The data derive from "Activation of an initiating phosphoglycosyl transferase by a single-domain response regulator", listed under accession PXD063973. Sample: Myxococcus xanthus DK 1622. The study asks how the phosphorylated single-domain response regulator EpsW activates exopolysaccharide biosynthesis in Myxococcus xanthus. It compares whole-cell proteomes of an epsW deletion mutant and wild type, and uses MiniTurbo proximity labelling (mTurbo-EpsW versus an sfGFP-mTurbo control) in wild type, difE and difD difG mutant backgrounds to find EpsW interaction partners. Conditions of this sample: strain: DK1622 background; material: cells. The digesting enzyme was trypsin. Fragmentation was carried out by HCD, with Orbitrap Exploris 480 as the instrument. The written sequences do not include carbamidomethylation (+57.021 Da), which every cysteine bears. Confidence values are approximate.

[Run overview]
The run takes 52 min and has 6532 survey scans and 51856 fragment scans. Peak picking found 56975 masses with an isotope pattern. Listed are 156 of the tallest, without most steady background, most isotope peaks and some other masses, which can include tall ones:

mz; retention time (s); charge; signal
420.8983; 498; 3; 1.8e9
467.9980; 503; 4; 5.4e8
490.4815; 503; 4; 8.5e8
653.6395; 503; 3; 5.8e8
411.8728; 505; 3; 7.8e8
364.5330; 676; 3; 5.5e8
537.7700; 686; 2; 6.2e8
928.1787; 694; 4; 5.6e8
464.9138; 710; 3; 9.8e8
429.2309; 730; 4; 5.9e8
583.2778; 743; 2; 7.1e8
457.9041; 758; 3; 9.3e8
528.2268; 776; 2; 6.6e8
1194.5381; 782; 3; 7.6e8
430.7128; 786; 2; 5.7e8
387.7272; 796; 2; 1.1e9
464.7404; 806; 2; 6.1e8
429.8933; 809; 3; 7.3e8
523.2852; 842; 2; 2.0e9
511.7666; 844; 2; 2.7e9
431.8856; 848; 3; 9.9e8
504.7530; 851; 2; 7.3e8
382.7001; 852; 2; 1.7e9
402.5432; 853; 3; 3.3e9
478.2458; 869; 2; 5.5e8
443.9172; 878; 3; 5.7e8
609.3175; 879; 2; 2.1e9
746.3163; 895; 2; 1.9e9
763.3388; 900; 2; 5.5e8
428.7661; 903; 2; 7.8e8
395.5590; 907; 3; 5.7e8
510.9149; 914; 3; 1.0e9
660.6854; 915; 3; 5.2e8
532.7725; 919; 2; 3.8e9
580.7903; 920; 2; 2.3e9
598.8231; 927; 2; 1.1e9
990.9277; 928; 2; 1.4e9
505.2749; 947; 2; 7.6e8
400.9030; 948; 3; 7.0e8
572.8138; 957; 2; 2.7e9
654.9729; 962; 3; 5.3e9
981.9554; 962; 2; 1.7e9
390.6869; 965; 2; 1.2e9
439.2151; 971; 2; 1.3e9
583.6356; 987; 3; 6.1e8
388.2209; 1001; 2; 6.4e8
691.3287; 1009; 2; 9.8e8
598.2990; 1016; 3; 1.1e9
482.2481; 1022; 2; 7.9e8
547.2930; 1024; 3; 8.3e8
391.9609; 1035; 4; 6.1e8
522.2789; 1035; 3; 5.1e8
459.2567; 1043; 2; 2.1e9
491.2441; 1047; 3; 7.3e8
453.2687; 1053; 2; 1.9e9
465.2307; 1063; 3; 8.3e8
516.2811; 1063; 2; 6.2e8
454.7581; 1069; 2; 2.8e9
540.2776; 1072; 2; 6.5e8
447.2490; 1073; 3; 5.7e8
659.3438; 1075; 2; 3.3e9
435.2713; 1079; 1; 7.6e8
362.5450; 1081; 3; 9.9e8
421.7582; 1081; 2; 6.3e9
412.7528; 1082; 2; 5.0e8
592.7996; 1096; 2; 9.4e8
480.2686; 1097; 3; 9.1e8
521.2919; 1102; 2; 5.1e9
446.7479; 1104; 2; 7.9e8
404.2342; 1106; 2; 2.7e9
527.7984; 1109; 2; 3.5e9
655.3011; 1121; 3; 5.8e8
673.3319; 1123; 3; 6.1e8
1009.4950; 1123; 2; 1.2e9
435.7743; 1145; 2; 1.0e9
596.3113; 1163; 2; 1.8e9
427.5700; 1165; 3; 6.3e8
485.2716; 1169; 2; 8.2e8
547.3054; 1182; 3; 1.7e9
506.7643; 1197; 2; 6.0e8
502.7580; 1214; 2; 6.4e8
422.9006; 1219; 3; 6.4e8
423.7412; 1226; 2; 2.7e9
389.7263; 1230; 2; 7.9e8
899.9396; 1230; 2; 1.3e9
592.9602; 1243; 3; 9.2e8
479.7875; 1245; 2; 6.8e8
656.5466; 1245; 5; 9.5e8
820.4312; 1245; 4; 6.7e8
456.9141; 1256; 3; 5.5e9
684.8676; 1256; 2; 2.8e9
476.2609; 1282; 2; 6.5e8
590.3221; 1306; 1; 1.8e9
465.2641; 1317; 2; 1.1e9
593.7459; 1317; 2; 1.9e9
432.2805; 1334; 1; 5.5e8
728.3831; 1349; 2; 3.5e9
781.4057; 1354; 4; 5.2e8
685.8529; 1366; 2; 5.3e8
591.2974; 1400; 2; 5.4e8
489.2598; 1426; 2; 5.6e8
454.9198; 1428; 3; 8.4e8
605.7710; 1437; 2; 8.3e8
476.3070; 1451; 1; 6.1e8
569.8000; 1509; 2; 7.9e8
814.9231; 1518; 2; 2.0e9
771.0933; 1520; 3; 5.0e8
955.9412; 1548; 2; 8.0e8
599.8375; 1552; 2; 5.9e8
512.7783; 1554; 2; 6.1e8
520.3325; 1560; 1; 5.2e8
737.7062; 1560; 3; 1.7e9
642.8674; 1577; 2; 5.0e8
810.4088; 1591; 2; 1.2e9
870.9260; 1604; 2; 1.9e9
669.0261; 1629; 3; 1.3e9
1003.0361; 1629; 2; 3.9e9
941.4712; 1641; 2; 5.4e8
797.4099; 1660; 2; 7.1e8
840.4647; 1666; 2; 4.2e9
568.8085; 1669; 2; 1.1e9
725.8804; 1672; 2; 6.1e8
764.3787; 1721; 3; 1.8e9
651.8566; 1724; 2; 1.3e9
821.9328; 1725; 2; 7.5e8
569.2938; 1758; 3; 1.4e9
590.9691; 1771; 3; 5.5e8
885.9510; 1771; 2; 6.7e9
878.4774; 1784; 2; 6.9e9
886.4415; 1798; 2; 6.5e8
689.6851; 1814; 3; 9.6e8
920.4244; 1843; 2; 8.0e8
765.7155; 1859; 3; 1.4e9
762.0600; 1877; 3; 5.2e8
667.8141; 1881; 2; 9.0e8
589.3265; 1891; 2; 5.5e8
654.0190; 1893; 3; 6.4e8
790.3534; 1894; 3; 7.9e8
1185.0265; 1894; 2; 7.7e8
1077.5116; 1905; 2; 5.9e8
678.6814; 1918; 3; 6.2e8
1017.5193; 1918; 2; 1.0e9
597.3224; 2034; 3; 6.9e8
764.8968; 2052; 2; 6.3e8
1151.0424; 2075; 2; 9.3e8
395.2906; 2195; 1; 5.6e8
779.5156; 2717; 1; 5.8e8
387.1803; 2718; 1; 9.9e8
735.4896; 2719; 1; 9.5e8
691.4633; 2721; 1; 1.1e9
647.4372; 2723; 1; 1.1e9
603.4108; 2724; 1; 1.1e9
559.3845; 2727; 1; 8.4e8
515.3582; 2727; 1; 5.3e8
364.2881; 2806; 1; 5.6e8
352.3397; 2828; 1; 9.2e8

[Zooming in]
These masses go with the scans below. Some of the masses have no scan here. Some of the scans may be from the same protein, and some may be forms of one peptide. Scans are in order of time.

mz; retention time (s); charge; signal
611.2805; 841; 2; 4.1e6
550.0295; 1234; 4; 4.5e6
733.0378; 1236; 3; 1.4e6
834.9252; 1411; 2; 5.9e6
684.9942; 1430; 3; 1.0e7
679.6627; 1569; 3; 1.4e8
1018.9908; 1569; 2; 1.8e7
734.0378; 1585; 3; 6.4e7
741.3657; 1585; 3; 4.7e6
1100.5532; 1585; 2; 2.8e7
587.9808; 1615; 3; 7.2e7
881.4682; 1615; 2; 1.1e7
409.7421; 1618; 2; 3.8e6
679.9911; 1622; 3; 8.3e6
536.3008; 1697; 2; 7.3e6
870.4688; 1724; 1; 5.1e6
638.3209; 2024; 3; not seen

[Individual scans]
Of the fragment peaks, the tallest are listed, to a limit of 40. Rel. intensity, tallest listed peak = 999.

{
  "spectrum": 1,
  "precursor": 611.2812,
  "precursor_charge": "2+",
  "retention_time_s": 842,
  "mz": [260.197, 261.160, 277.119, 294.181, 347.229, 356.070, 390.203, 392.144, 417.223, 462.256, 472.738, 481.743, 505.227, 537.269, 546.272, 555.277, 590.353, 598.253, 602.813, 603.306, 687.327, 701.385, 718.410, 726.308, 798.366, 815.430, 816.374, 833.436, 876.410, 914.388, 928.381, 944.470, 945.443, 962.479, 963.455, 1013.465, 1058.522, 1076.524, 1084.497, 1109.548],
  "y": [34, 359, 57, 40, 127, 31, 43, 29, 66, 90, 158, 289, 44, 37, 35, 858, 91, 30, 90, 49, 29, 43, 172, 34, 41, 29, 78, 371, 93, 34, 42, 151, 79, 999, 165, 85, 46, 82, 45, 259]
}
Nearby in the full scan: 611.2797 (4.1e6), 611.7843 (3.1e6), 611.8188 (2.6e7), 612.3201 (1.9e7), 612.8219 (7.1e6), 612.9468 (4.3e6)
Proposed peptide: HAVDSSEMAFK
Confidence in the match: very likely, 85%
From: Elongation factor G 1 (fusA1, Q1D9P5)
Fragment matches:
| m/z | ion |
|---|---|
| 294.18 | y2 |
| 726.31 | b7 |
| 914.39 | y8 |
| 928.38 | b9 |
| 1013.47 | y9 |
| 1084.50 | y10 |

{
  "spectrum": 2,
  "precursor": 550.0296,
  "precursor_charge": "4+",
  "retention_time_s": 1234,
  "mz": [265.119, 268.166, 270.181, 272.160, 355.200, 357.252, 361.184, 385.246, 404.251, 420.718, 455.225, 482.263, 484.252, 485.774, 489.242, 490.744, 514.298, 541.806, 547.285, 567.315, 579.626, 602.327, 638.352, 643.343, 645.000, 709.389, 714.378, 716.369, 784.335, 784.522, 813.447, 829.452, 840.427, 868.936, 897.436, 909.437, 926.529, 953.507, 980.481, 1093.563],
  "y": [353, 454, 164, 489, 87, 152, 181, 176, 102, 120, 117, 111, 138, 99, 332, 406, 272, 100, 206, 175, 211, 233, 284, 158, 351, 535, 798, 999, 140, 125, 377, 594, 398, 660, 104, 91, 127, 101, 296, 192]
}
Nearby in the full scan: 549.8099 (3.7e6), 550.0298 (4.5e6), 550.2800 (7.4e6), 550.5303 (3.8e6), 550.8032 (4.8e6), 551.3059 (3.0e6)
Proposed peptide: YTPVPRNESEALMAAYKEK
Confidence in the match: near certain, 99%
From: Elongation factor G 1 (fusA1, Q1D9P5)
Fragment matches:
| m/z | ion |
|---|---|
| 265.12 | b2 |
| 355.20 | y6^2 |
| 404.25 | y3 |
| 420.72 | y7^2 |
| 567.32 | y4 |
| 579.63 | y15^3 |
| 638.35 | y5 |
| 645.00 | y17^3 |
| 709.39 | y6 |
| 840.43 | y7 |
| 868.94 | y15^2 |
| 897.44 | b16^2 |
| 953.51 | y8 |
Likely interfering peptide: TGLINIQGER (2+), giving b3 272.16, y3 361.18, b4 385.25, y4 489.24, y5 602.33, y6 716.37, y7 829.45

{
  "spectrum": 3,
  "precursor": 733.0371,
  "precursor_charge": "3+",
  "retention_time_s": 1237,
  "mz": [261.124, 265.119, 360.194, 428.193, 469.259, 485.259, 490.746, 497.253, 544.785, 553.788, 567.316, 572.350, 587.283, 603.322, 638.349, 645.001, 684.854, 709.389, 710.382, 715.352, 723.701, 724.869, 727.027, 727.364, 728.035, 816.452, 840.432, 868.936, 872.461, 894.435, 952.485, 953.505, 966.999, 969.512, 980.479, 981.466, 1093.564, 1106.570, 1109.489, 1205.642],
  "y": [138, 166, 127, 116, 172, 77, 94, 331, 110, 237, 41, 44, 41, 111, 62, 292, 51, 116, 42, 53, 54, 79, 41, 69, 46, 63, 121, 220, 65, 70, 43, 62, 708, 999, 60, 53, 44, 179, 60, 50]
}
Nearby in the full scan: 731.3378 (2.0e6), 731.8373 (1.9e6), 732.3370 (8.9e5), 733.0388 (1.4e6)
Same neutral mass as scan 2, at another charge and at about the same time. Shared peaks include that scan's b2, y4, y5, y6, y7, y15^2 and y17^3.
Proposed peptide: YTPVPRNESEALMAAYKEK
Confidence in the match: very likely, 90%
From: Elongation factor G 1 (fusA1, Q1D9P5)
Fragment matches:
| m/z | ion |
|---|---|
| 265.12 | b2 |
| 567.32 | y4 |
| 587.28 | b10^2 |
| 638.35 | y5 |
| 645.00 | y17^3 |
| 709.39 | y6 |
| 727.36 | parent-17^3 |
| 840.43 | y7 |
| 868.94 | y15^2 |
| 967.00 | y17^2 |

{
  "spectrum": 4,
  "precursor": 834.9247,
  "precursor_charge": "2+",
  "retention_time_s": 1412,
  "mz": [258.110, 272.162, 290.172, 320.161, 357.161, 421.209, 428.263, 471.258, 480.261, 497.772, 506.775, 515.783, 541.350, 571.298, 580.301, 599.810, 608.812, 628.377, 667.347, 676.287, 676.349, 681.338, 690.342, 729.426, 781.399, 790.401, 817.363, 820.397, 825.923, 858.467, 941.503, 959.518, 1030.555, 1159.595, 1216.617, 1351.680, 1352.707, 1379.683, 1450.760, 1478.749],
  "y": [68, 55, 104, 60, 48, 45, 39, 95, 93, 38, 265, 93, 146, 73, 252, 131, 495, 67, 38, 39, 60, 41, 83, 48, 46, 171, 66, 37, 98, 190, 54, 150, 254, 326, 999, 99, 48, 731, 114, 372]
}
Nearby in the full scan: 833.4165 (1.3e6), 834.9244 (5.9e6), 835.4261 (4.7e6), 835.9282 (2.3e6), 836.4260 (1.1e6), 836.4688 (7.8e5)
Proposed peptide: RGTILSTETAEGYVTA
Confidence in the match: near certain, 99%
From: Elongation factor G 1 (fusA1, Q1D9P5)
Fragment matches:
| m/z | ion |
|---|---|
| 258.11 | int AEG |
| 272.16 | y3-18 |
| 290.17 | y3 |
| 320.16 | int GYV |
| 421.21 | int GYVT |
| 428.26 | b4 |
| 471.26 | b9-18^2 |
| 480.26 | b9^2 |
| 506.78 | b10-18^2 |
| 515.78 | b10^2 |
| 541.35 | b5 |
| 571.30 | b11-18^2 |
| 580.30 | b11^2 |
| 599.81 | b12-18^2 |
| 608.81 | b12^2 |
| 628.38 | b6 |
| 681.34 | b13-18^2 |
| 690.34 | b13^2 |
| 729.43 | b7 |
| 781.40 | b15-18^2 |
| 790.40 | b15^2 |
| 825.92 | parent-18^2 |
| 858.47 | b8 |
| 941.50 | b9-18 |
| 959.52 | b9 |
| 1030.56 | b10 |
| 1159.60 | b11 |
| 1216.62 | b12 |
| 1351.68 | a13 |
| 1379.68 | b13 |
| 1450.76 | a14 |
| 1478.75 | b14 |

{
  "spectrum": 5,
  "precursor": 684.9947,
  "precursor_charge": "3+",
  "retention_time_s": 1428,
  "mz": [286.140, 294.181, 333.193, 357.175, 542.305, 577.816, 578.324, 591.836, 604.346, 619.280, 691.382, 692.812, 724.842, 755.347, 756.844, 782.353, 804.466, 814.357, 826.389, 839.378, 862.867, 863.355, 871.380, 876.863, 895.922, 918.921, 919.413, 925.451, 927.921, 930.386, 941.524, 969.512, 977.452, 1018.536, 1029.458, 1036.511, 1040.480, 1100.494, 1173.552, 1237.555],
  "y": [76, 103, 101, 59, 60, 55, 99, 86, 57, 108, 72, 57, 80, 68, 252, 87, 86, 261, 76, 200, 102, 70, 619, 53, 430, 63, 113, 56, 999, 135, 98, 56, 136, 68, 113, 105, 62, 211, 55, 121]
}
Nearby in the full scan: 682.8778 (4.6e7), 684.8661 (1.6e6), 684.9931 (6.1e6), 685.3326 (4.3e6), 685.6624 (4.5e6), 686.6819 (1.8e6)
Proposed peptide: VVINDGAFHAVDSSEM(+15.99)AFK
Confidence in the match: near certain, 99%
From: Elongation factor G 1 (fusA1, Q1D9P5)
Fragment matches:
| m/z | ion |
|---|---|
| 294.18 | y2 |
| 619.28 | y11^2 |
| 692.81 | y12^2 |
| 724.84 | y14-64^2 |
| 756.84 | y14^2 |
| 782.35 | y15-64^2 |
| 814.36 | y15^2 |
| 839.38 | y16-64^2 |
| 862.87 | y16-17^2 |
| 871.38 | y16^2 |
| 895.92 | y17-64^2 |
| 918.92 | y17-18^2 |
| 919.41 | y17-17^2 |
| 927.92 | y17^2 |
| 930.39 | y8 |
| 977.45 | y18^2 |
| 1029.46 | y9 |
| 1100.49 | y10 |
| 1173.55 | y11-64 |
| 1237.56 | y11 |
Likely interfering peptide: ADVAAHITGTVWK (2+), giving b3 286.14, y2 333.19, b4 357.18, y6 691.38, y7 804.47, y8 941.52

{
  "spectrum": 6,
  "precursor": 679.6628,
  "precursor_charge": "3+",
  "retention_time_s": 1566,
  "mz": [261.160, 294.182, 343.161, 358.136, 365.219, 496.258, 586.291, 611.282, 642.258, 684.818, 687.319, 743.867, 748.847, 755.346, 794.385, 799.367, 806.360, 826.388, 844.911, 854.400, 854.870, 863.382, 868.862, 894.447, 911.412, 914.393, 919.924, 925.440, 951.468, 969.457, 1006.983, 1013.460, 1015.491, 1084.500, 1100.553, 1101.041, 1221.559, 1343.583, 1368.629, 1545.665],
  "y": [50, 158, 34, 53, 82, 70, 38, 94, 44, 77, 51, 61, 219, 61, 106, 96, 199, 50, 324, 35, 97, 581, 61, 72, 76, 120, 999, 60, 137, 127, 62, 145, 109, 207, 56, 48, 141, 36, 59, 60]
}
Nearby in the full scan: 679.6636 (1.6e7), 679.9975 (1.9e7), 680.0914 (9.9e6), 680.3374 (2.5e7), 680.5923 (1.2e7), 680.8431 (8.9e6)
Relative to scan 5, this peptide measures about 16.00 Da lighter. Shared peaks include scan 5's y2. Shifted by that mass, divided by the ion's charge: that scan's y8 to 914.39, y9 to 1013.46, y10 to 1084.50, y11 to 1221.56, y11^2 to 611.28.
Proposed peptide: VVINDGAFHAVDSSEMAFK
Confidence in the match: near certain, 99%
From: Elongation factor G 1 (fusA1, Q1D9P5)
Fragment matches:
| m/z | ion |
|---|---|
| 294.18 | y2 |
| 343.16 | int IND |
| 358.14 | int NDGA |
| 365.22 | y3 |
| 496.26 | y4 |
| 611.28 | y11^2 |
| 684.82 | y12^2 |
| 748.85 | y14^2 |
| 799.37 | y7 |
| 806.36 | y15^2 |
| 854.87 | y16-17^2 |
| 863.38 | y16^2 |
| 911.41 | y17-17^2 |
| 914.39 | y8 |
| 919.92 | y17^2 |
| 969.46 | y18^2 |
| 1013.46 | y9 |
| 1084.50 | y10 |
| 1221.56 | y11 |
| 1368.63 | y12 |

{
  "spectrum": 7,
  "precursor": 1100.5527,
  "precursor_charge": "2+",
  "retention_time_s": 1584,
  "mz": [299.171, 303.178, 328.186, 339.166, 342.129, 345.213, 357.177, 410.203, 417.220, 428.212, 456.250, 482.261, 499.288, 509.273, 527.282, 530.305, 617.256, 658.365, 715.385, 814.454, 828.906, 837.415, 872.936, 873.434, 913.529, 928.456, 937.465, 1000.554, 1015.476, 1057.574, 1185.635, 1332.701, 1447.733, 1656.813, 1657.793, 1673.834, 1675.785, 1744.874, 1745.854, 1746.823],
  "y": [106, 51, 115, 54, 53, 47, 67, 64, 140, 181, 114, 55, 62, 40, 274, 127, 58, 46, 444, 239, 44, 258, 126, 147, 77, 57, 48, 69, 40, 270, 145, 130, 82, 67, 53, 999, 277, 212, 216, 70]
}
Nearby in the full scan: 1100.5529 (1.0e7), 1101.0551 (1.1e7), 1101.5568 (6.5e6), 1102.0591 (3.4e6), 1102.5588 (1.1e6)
Proposed peptide: VEVQAPEDFQGSVVGQLNQR
Confidence in the match: near certain, 99%
From: Elongation factor G 1 (fusA1, Q1D9P5)
Fragment matches:
| m/z | ion |
|---|---|
| 299.17 | int VQA |
| 303.18 | y2 |
| 328.19 | b3 |
| 339.17 | int EVQ-18 |
| 342.13 | int PED |
| 357.18 | int EVQ |
| 417.22 | y3 |
| 428.21 | int EVQA |
| 456.25 | b4 |
| 499.29 | a5 |
| 509.27 | b5-18 |
| 527.28 | b5 |
| 530.31 | y4 |
| 617.26 | int PEDFQ |
| 658.37 | y5 |
| 715.39 | y6 |
| 814.45 | y7 |
| 828.91 | y15-17^2 |
| 837.42 | y15^2 |
| 872.94 | y16^2 |
| 873.43 | y16^2 M+1 |
| 913.53 | y8 |
| 928.46 | y17-17^2 |
| 1000.55 | y9 |
| 1015.48 | b9 |
| 1057.57 | y10 |
| 1185.64 | y11 |
| 1332.70 | y12 |
| 1447.73 | y13 |
| 1656.81 | y15-17 |
| 1673.83 | y15 |
| 1744.87 | y16 |

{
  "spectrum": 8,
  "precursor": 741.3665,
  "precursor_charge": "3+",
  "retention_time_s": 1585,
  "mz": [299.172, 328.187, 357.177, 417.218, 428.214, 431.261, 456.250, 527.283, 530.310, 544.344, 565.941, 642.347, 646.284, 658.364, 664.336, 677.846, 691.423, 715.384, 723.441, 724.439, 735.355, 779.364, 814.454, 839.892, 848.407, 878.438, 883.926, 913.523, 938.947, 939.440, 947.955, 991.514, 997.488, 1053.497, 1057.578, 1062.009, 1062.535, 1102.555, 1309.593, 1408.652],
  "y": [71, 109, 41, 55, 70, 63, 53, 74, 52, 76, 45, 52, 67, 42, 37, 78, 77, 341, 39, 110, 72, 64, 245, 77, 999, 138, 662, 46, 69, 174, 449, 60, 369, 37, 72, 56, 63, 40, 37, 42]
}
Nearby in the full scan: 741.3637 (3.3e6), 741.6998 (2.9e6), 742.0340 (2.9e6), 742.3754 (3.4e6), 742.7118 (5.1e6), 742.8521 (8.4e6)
Relative to scan 7, the neutral mass is about 21.99 Da heavier. Shared peaks include that scan's b5, y3, y4, y5, y6, y7, y8 and y10. Shifted by that mass, divided by the ion's charge: that scan's y15^2 to 848.41, y16^2 to 883.93.
Proposed peptide: VEVQAPEDFQGSVVGQLNQR with a sodium ion in place of a proton (+21.982 Da); the site is not settled
Confidence in the match: very likely, 90%
From: Elongation factor G 1 (fusA1, Q1D9P5)
Fragment matches:
| m/z | ion |
|---|---|
| 299.17 | int VQA |
| 328.19 | b3 |
| 357.18 | int EVQ |
| 417.22 | y3 |
| 428.21 | int EVQA |
| 456.25 | b4 |
| 527.28 | b5 |
| 530.31 | y4 |
| 658.36 | y5 |
| 715.38 | y6 |
| 735.36 | y13^2 |
| 814.45 | y7 |
| 839.89 | y15-17^2 |
| 848.41 | y15^2 |
| 883.93 | y16^2 |
| 913.52 | y8 |
| 938.95 | y17-18^2 |
| 939.44 | y17-17^2 |
| 947.96 | y17^2 |
| 997.49 | y18^2 |
| 1053.50 | y19-17^2 |
| 1057.58 | y10 |
| 1062.01 | y19^2 |

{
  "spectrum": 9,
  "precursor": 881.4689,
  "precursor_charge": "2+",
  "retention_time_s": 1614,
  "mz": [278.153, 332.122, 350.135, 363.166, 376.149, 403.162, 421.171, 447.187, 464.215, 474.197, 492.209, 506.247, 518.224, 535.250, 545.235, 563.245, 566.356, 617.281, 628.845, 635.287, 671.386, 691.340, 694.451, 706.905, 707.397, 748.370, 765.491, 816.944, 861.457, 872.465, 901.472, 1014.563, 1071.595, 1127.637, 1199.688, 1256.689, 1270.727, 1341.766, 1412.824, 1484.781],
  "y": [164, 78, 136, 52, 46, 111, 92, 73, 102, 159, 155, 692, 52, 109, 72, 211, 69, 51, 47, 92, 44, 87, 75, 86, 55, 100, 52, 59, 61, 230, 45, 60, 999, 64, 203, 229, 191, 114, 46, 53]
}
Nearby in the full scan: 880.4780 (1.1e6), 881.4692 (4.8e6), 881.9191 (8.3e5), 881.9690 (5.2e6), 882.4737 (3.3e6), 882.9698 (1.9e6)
Proposed peptide: EGYAAAKPIILEPMMK
Confidence in the match: near certain, 99%
From: Elongation factor G 1 (fusA1, Q1D9P5)
Fragment matches:
| m/z | ion |
|---|---|
| 278.15 | y2 |
| 332.12 | b3-18 |
| 350.14 | b3 |
| 363.17 | int GYAA |
| 403.16 | b4-18 |
| 421.17 | b4 |
| 464.22 | a5 |
| 474.20 | b5-18 |
| 492.21 | b5 |
| 506.25 | y4 |
| 535.25 | a6 |
| 545.24 | b6-18 |
| 563.25 | b6 |
| 566.36 | int PIILE |
| 617.28 | y5-18 |
| 628.85 | b12^2 |
| 635.29 | y5 |
| 671.39 | y12^2 |
| 691.34 | b7 |
| 706.91 | y13^2 |
| 748.37 | y6 |
| 816.94 | y15^2 |
| 861.46 | y7 |
| 872.47 | parent-18^2 |
| 901.47 | b9 |
| 1014.56 | b10 |
| 1071.60 | y9 |
| 1127.64 | b11 |
| 1199.69 | y10 |
| 1256.69 | b12 |
| 1270.73 | y11 |
| 1341.77 | y12 |
| 1484.78 | b14 |

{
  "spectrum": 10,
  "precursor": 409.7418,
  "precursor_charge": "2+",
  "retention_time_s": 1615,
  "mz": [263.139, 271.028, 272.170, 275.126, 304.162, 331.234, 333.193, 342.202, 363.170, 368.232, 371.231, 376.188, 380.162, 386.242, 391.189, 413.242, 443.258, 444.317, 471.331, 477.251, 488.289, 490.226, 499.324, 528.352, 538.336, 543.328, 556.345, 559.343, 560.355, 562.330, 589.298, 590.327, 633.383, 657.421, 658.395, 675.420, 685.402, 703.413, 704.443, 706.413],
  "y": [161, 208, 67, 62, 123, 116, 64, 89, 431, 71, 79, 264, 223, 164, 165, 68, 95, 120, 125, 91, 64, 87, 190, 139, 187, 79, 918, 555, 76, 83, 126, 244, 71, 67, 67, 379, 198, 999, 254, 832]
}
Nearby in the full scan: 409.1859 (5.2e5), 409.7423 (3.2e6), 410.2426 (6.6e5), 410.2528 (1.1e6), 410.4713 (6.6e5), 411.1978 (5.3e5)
Proposed peptide: KGSLIGFP
Confidence in the match: very likely, 95%
From: Elongation factor G 1 (fusA1, Q1D9P5)
Fragment matches:
| m/z | ion |
|---|---|
| 263.14 | y2 |
| 368.23 | b4-18 |
| 371.23 | int GSLI |
| 386.24 | b4 |
| 471.33 | a5 |
| 499.32 | b5 |
| 528.35 | a6 |
| 538.34 | b6-18 |
| 556.35 | b6 |
| 675.42 | a7 |
| 685.40 | b7-18 |
| 703.41 | b7 |

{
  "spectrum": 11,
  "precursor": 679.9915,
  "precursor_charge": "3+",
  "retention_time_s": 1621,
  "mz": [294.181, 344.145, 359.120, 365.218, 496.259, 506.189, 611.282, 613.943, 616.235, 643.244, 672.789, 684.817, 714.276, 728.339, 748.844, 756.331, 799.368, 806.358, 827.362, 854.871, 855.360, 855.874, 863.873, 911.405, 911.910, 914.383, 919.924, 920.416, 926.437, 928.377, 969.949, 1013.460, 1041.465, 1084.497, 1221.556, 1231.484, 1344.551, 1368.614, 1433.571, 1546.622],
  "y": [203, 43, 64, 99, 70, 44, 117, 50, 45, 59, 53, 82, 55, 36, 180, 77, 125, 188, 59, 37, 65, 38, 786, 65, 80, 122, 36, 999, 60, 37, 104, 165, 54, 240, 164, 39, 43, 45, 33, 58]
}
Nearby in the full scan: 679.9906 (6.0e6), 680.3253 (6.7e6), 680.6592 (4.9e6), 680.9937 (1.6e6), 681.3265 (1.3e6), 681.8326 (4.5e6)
Relative to scan 6, the neutral mass is about 0.99 Da heavier. The peaks in common include that scan's y9, y10, y11, y11^2, y12, y12^2, y14^2 and y15^2. Shifted by that mass, divided by the ion's charge: scan 6's y16^2 to 863.87, y17^2 to 920.42, y18^2 to 969.95.
Proposed peptide: VVIN(+0.98)DGAFHAVDSSEMAFK
Confidence in the match: near certain, 99%
From: Elongation factor G 1 (fusA1, Q1D9P5)
Fragment matches:
| m/z | ion |
|---|---|
| 294.18 | y2 |
| 344.15 | int IN(+0.98)D |
| 359.12 | int N(+0.98)DGA |
| 365.22 | y3 |
| 496.26 | y4 |
| 611.28 | y11^2 |
| 613.94 | y17^3 |
| 684.82 | y12^2 |
| 748.84 | y14^2 |
| 799.37 | y7 |
| 806.36 | y15^2 |
| 854.87 | y16-18^2 |
| 855.36 | y16-17^2 |
| 863.87 | y16^2 |
| 911.41 | y17-18^2 |
| 911.91 | y17-17^2 |
| 920.42 | y17^2 |
| 969.95 | y18^2 |
| 1013.46 | y9 |
| 1084.50 | y10 |
| 1221.56 | y11 |
| 1368.61 | y12 |

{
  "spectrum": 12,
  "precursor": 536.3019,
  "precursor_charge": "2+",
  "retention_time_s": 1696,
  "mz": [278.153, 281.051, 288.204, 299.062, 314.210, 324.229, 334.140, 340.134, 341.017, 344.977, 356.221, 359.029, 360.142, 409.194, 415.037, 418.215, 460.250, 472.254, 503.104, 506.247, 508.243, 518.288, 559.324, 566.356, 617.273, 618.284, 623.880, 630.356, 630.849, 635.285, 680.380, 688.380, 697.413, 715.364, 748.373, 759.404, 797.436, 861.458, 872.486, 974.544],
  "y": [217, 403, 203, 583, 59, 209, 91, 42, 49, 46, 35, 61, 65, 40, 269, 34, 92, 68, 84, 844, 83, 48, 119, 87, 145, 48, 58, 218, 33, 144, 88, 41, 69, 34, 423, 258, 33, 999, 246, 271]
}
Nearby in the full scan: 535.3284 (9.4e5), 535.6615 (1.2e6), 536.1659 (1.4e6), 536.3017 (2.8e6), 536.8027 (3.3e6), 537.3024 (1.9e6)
Compared with scan 9, the neutral mass is about 690.33 Da lighter. Shared peaks include scan 9's y2, y4, y5, y6 and y7. Shifted by that mass: that scan's b10 to 324.23 (b3 here), b12 to 566.36 (b5 here).
Proposed peptide: PIILEPMMK
Confidence in the match: near certain, 99%
From: Elongation factor G 1 (fusA1, Q1D9P5)
Fragment matches:
| m/z | ion |
|---|---|
| 278.15 | y2 |
| 324.23 | b3 |
| 356.22 | int ILE |
| 360.14 | int PMM |
| 409.19 | y3 |
| 506.25 | y4 |
| 566.36 | b5 |
| 617.27 | y5-18 |
| 635.29 | y5 |
| 748.37 | y6 |
| 861.46 | y7 |
| 974.54 | y8 |

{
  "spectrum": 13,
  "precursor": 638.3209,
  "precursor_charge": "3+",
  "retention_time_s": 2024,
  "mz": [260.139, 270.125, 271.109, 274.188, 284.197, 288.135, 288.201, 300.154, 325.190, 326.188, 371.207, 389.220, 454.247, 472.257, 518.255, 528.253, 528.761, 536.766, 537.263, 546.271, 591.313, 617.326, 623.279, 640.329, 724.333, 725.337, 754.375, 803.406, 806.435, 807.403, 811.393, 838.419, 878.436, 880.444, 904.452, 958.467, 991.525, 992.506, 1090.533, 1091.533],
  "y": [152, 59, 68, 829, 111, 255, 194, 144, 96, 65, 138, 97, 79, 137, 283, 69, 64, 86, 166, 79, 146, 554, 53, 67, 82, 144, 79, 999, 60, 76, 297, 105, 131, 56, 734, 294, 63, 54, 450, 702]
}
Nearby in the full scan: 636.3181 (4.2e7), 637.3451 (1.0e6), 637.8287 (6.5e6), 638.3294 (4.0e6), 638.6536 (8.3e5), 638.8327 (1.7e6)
Proposed peptide: VAEVPLNTMFGYSTDLR
Confidence in the match: very likely, 90%
From: Elongation factor G 1 (fusA1, Q1D9P5)
Fragment matches:
| m/z | ion |
|---|---|
| 288.20 | y2 |
| 300.15 | b3 |
| 591.31 | y5 |
| 754.38 | y6 |
| 806.44 | b8-18 |
| 807.40 | y14^2 |
| 811.39 | y7 |
| 958.47 | y8 |

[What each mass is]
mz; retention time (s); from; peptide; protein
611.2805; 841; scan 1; HAVDSSEMAFK; fusA1
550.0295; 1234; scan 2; YTPVPRNESEALMAAYKEK; fusA1
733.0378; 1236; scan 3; YTPVPRNESEALMAAYKEK; fusA1
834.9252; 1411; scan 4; RGTILSTETAEGYVTA; fusA1
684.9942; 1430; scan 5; VVINDGAFHAVDSSEM(+15.99)AFK; fusA1
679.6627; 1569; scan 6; VVINDGAFHAVDSSEMAFK; fusA1
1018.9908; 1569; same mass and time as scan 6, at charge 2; VVINDGAFHAVDSSEMAFK; fusA1
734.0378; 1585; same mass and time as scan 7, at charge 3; VEVQAPEDFQGSVVGQLNQR; fusA1
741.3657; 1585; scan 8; VEVQAPEDFQGSVVGQLNQR, carrying a sodium ion in place of a proton (+21.982 Da) at an undetermined site; fusA1
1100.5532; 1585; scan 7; VEVQAPEDFQGSVVGQLNQR; fusA1
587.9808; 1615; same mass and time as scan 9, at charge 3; EGYAAAKPIILEPMMK; fusA1
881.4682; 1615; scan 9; EGYAAAKPIILEPMMK; fusA1
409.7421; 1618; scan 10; KGSLIGFP; fusA1
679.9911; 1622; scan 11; VVIN(+0.98)DGAFHAVDSSEMAFK; fusA1
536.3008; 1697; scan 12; PIILEPMMK; fusA1
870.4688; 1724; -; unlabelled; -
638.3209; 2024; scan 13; VAEVPLNTMFGYSTDLR; fusA1

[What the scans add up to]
- Scans 1, 2, 3, 4, 5, 6, 7, 8, 9, 10, 11, 12 and 13: 9 peptides of Elongation factor G 1 (fusA1, Q1D9P5). These scans cover residues 553-560, 566-584, 593-661 and 677-695 of its 704 residues.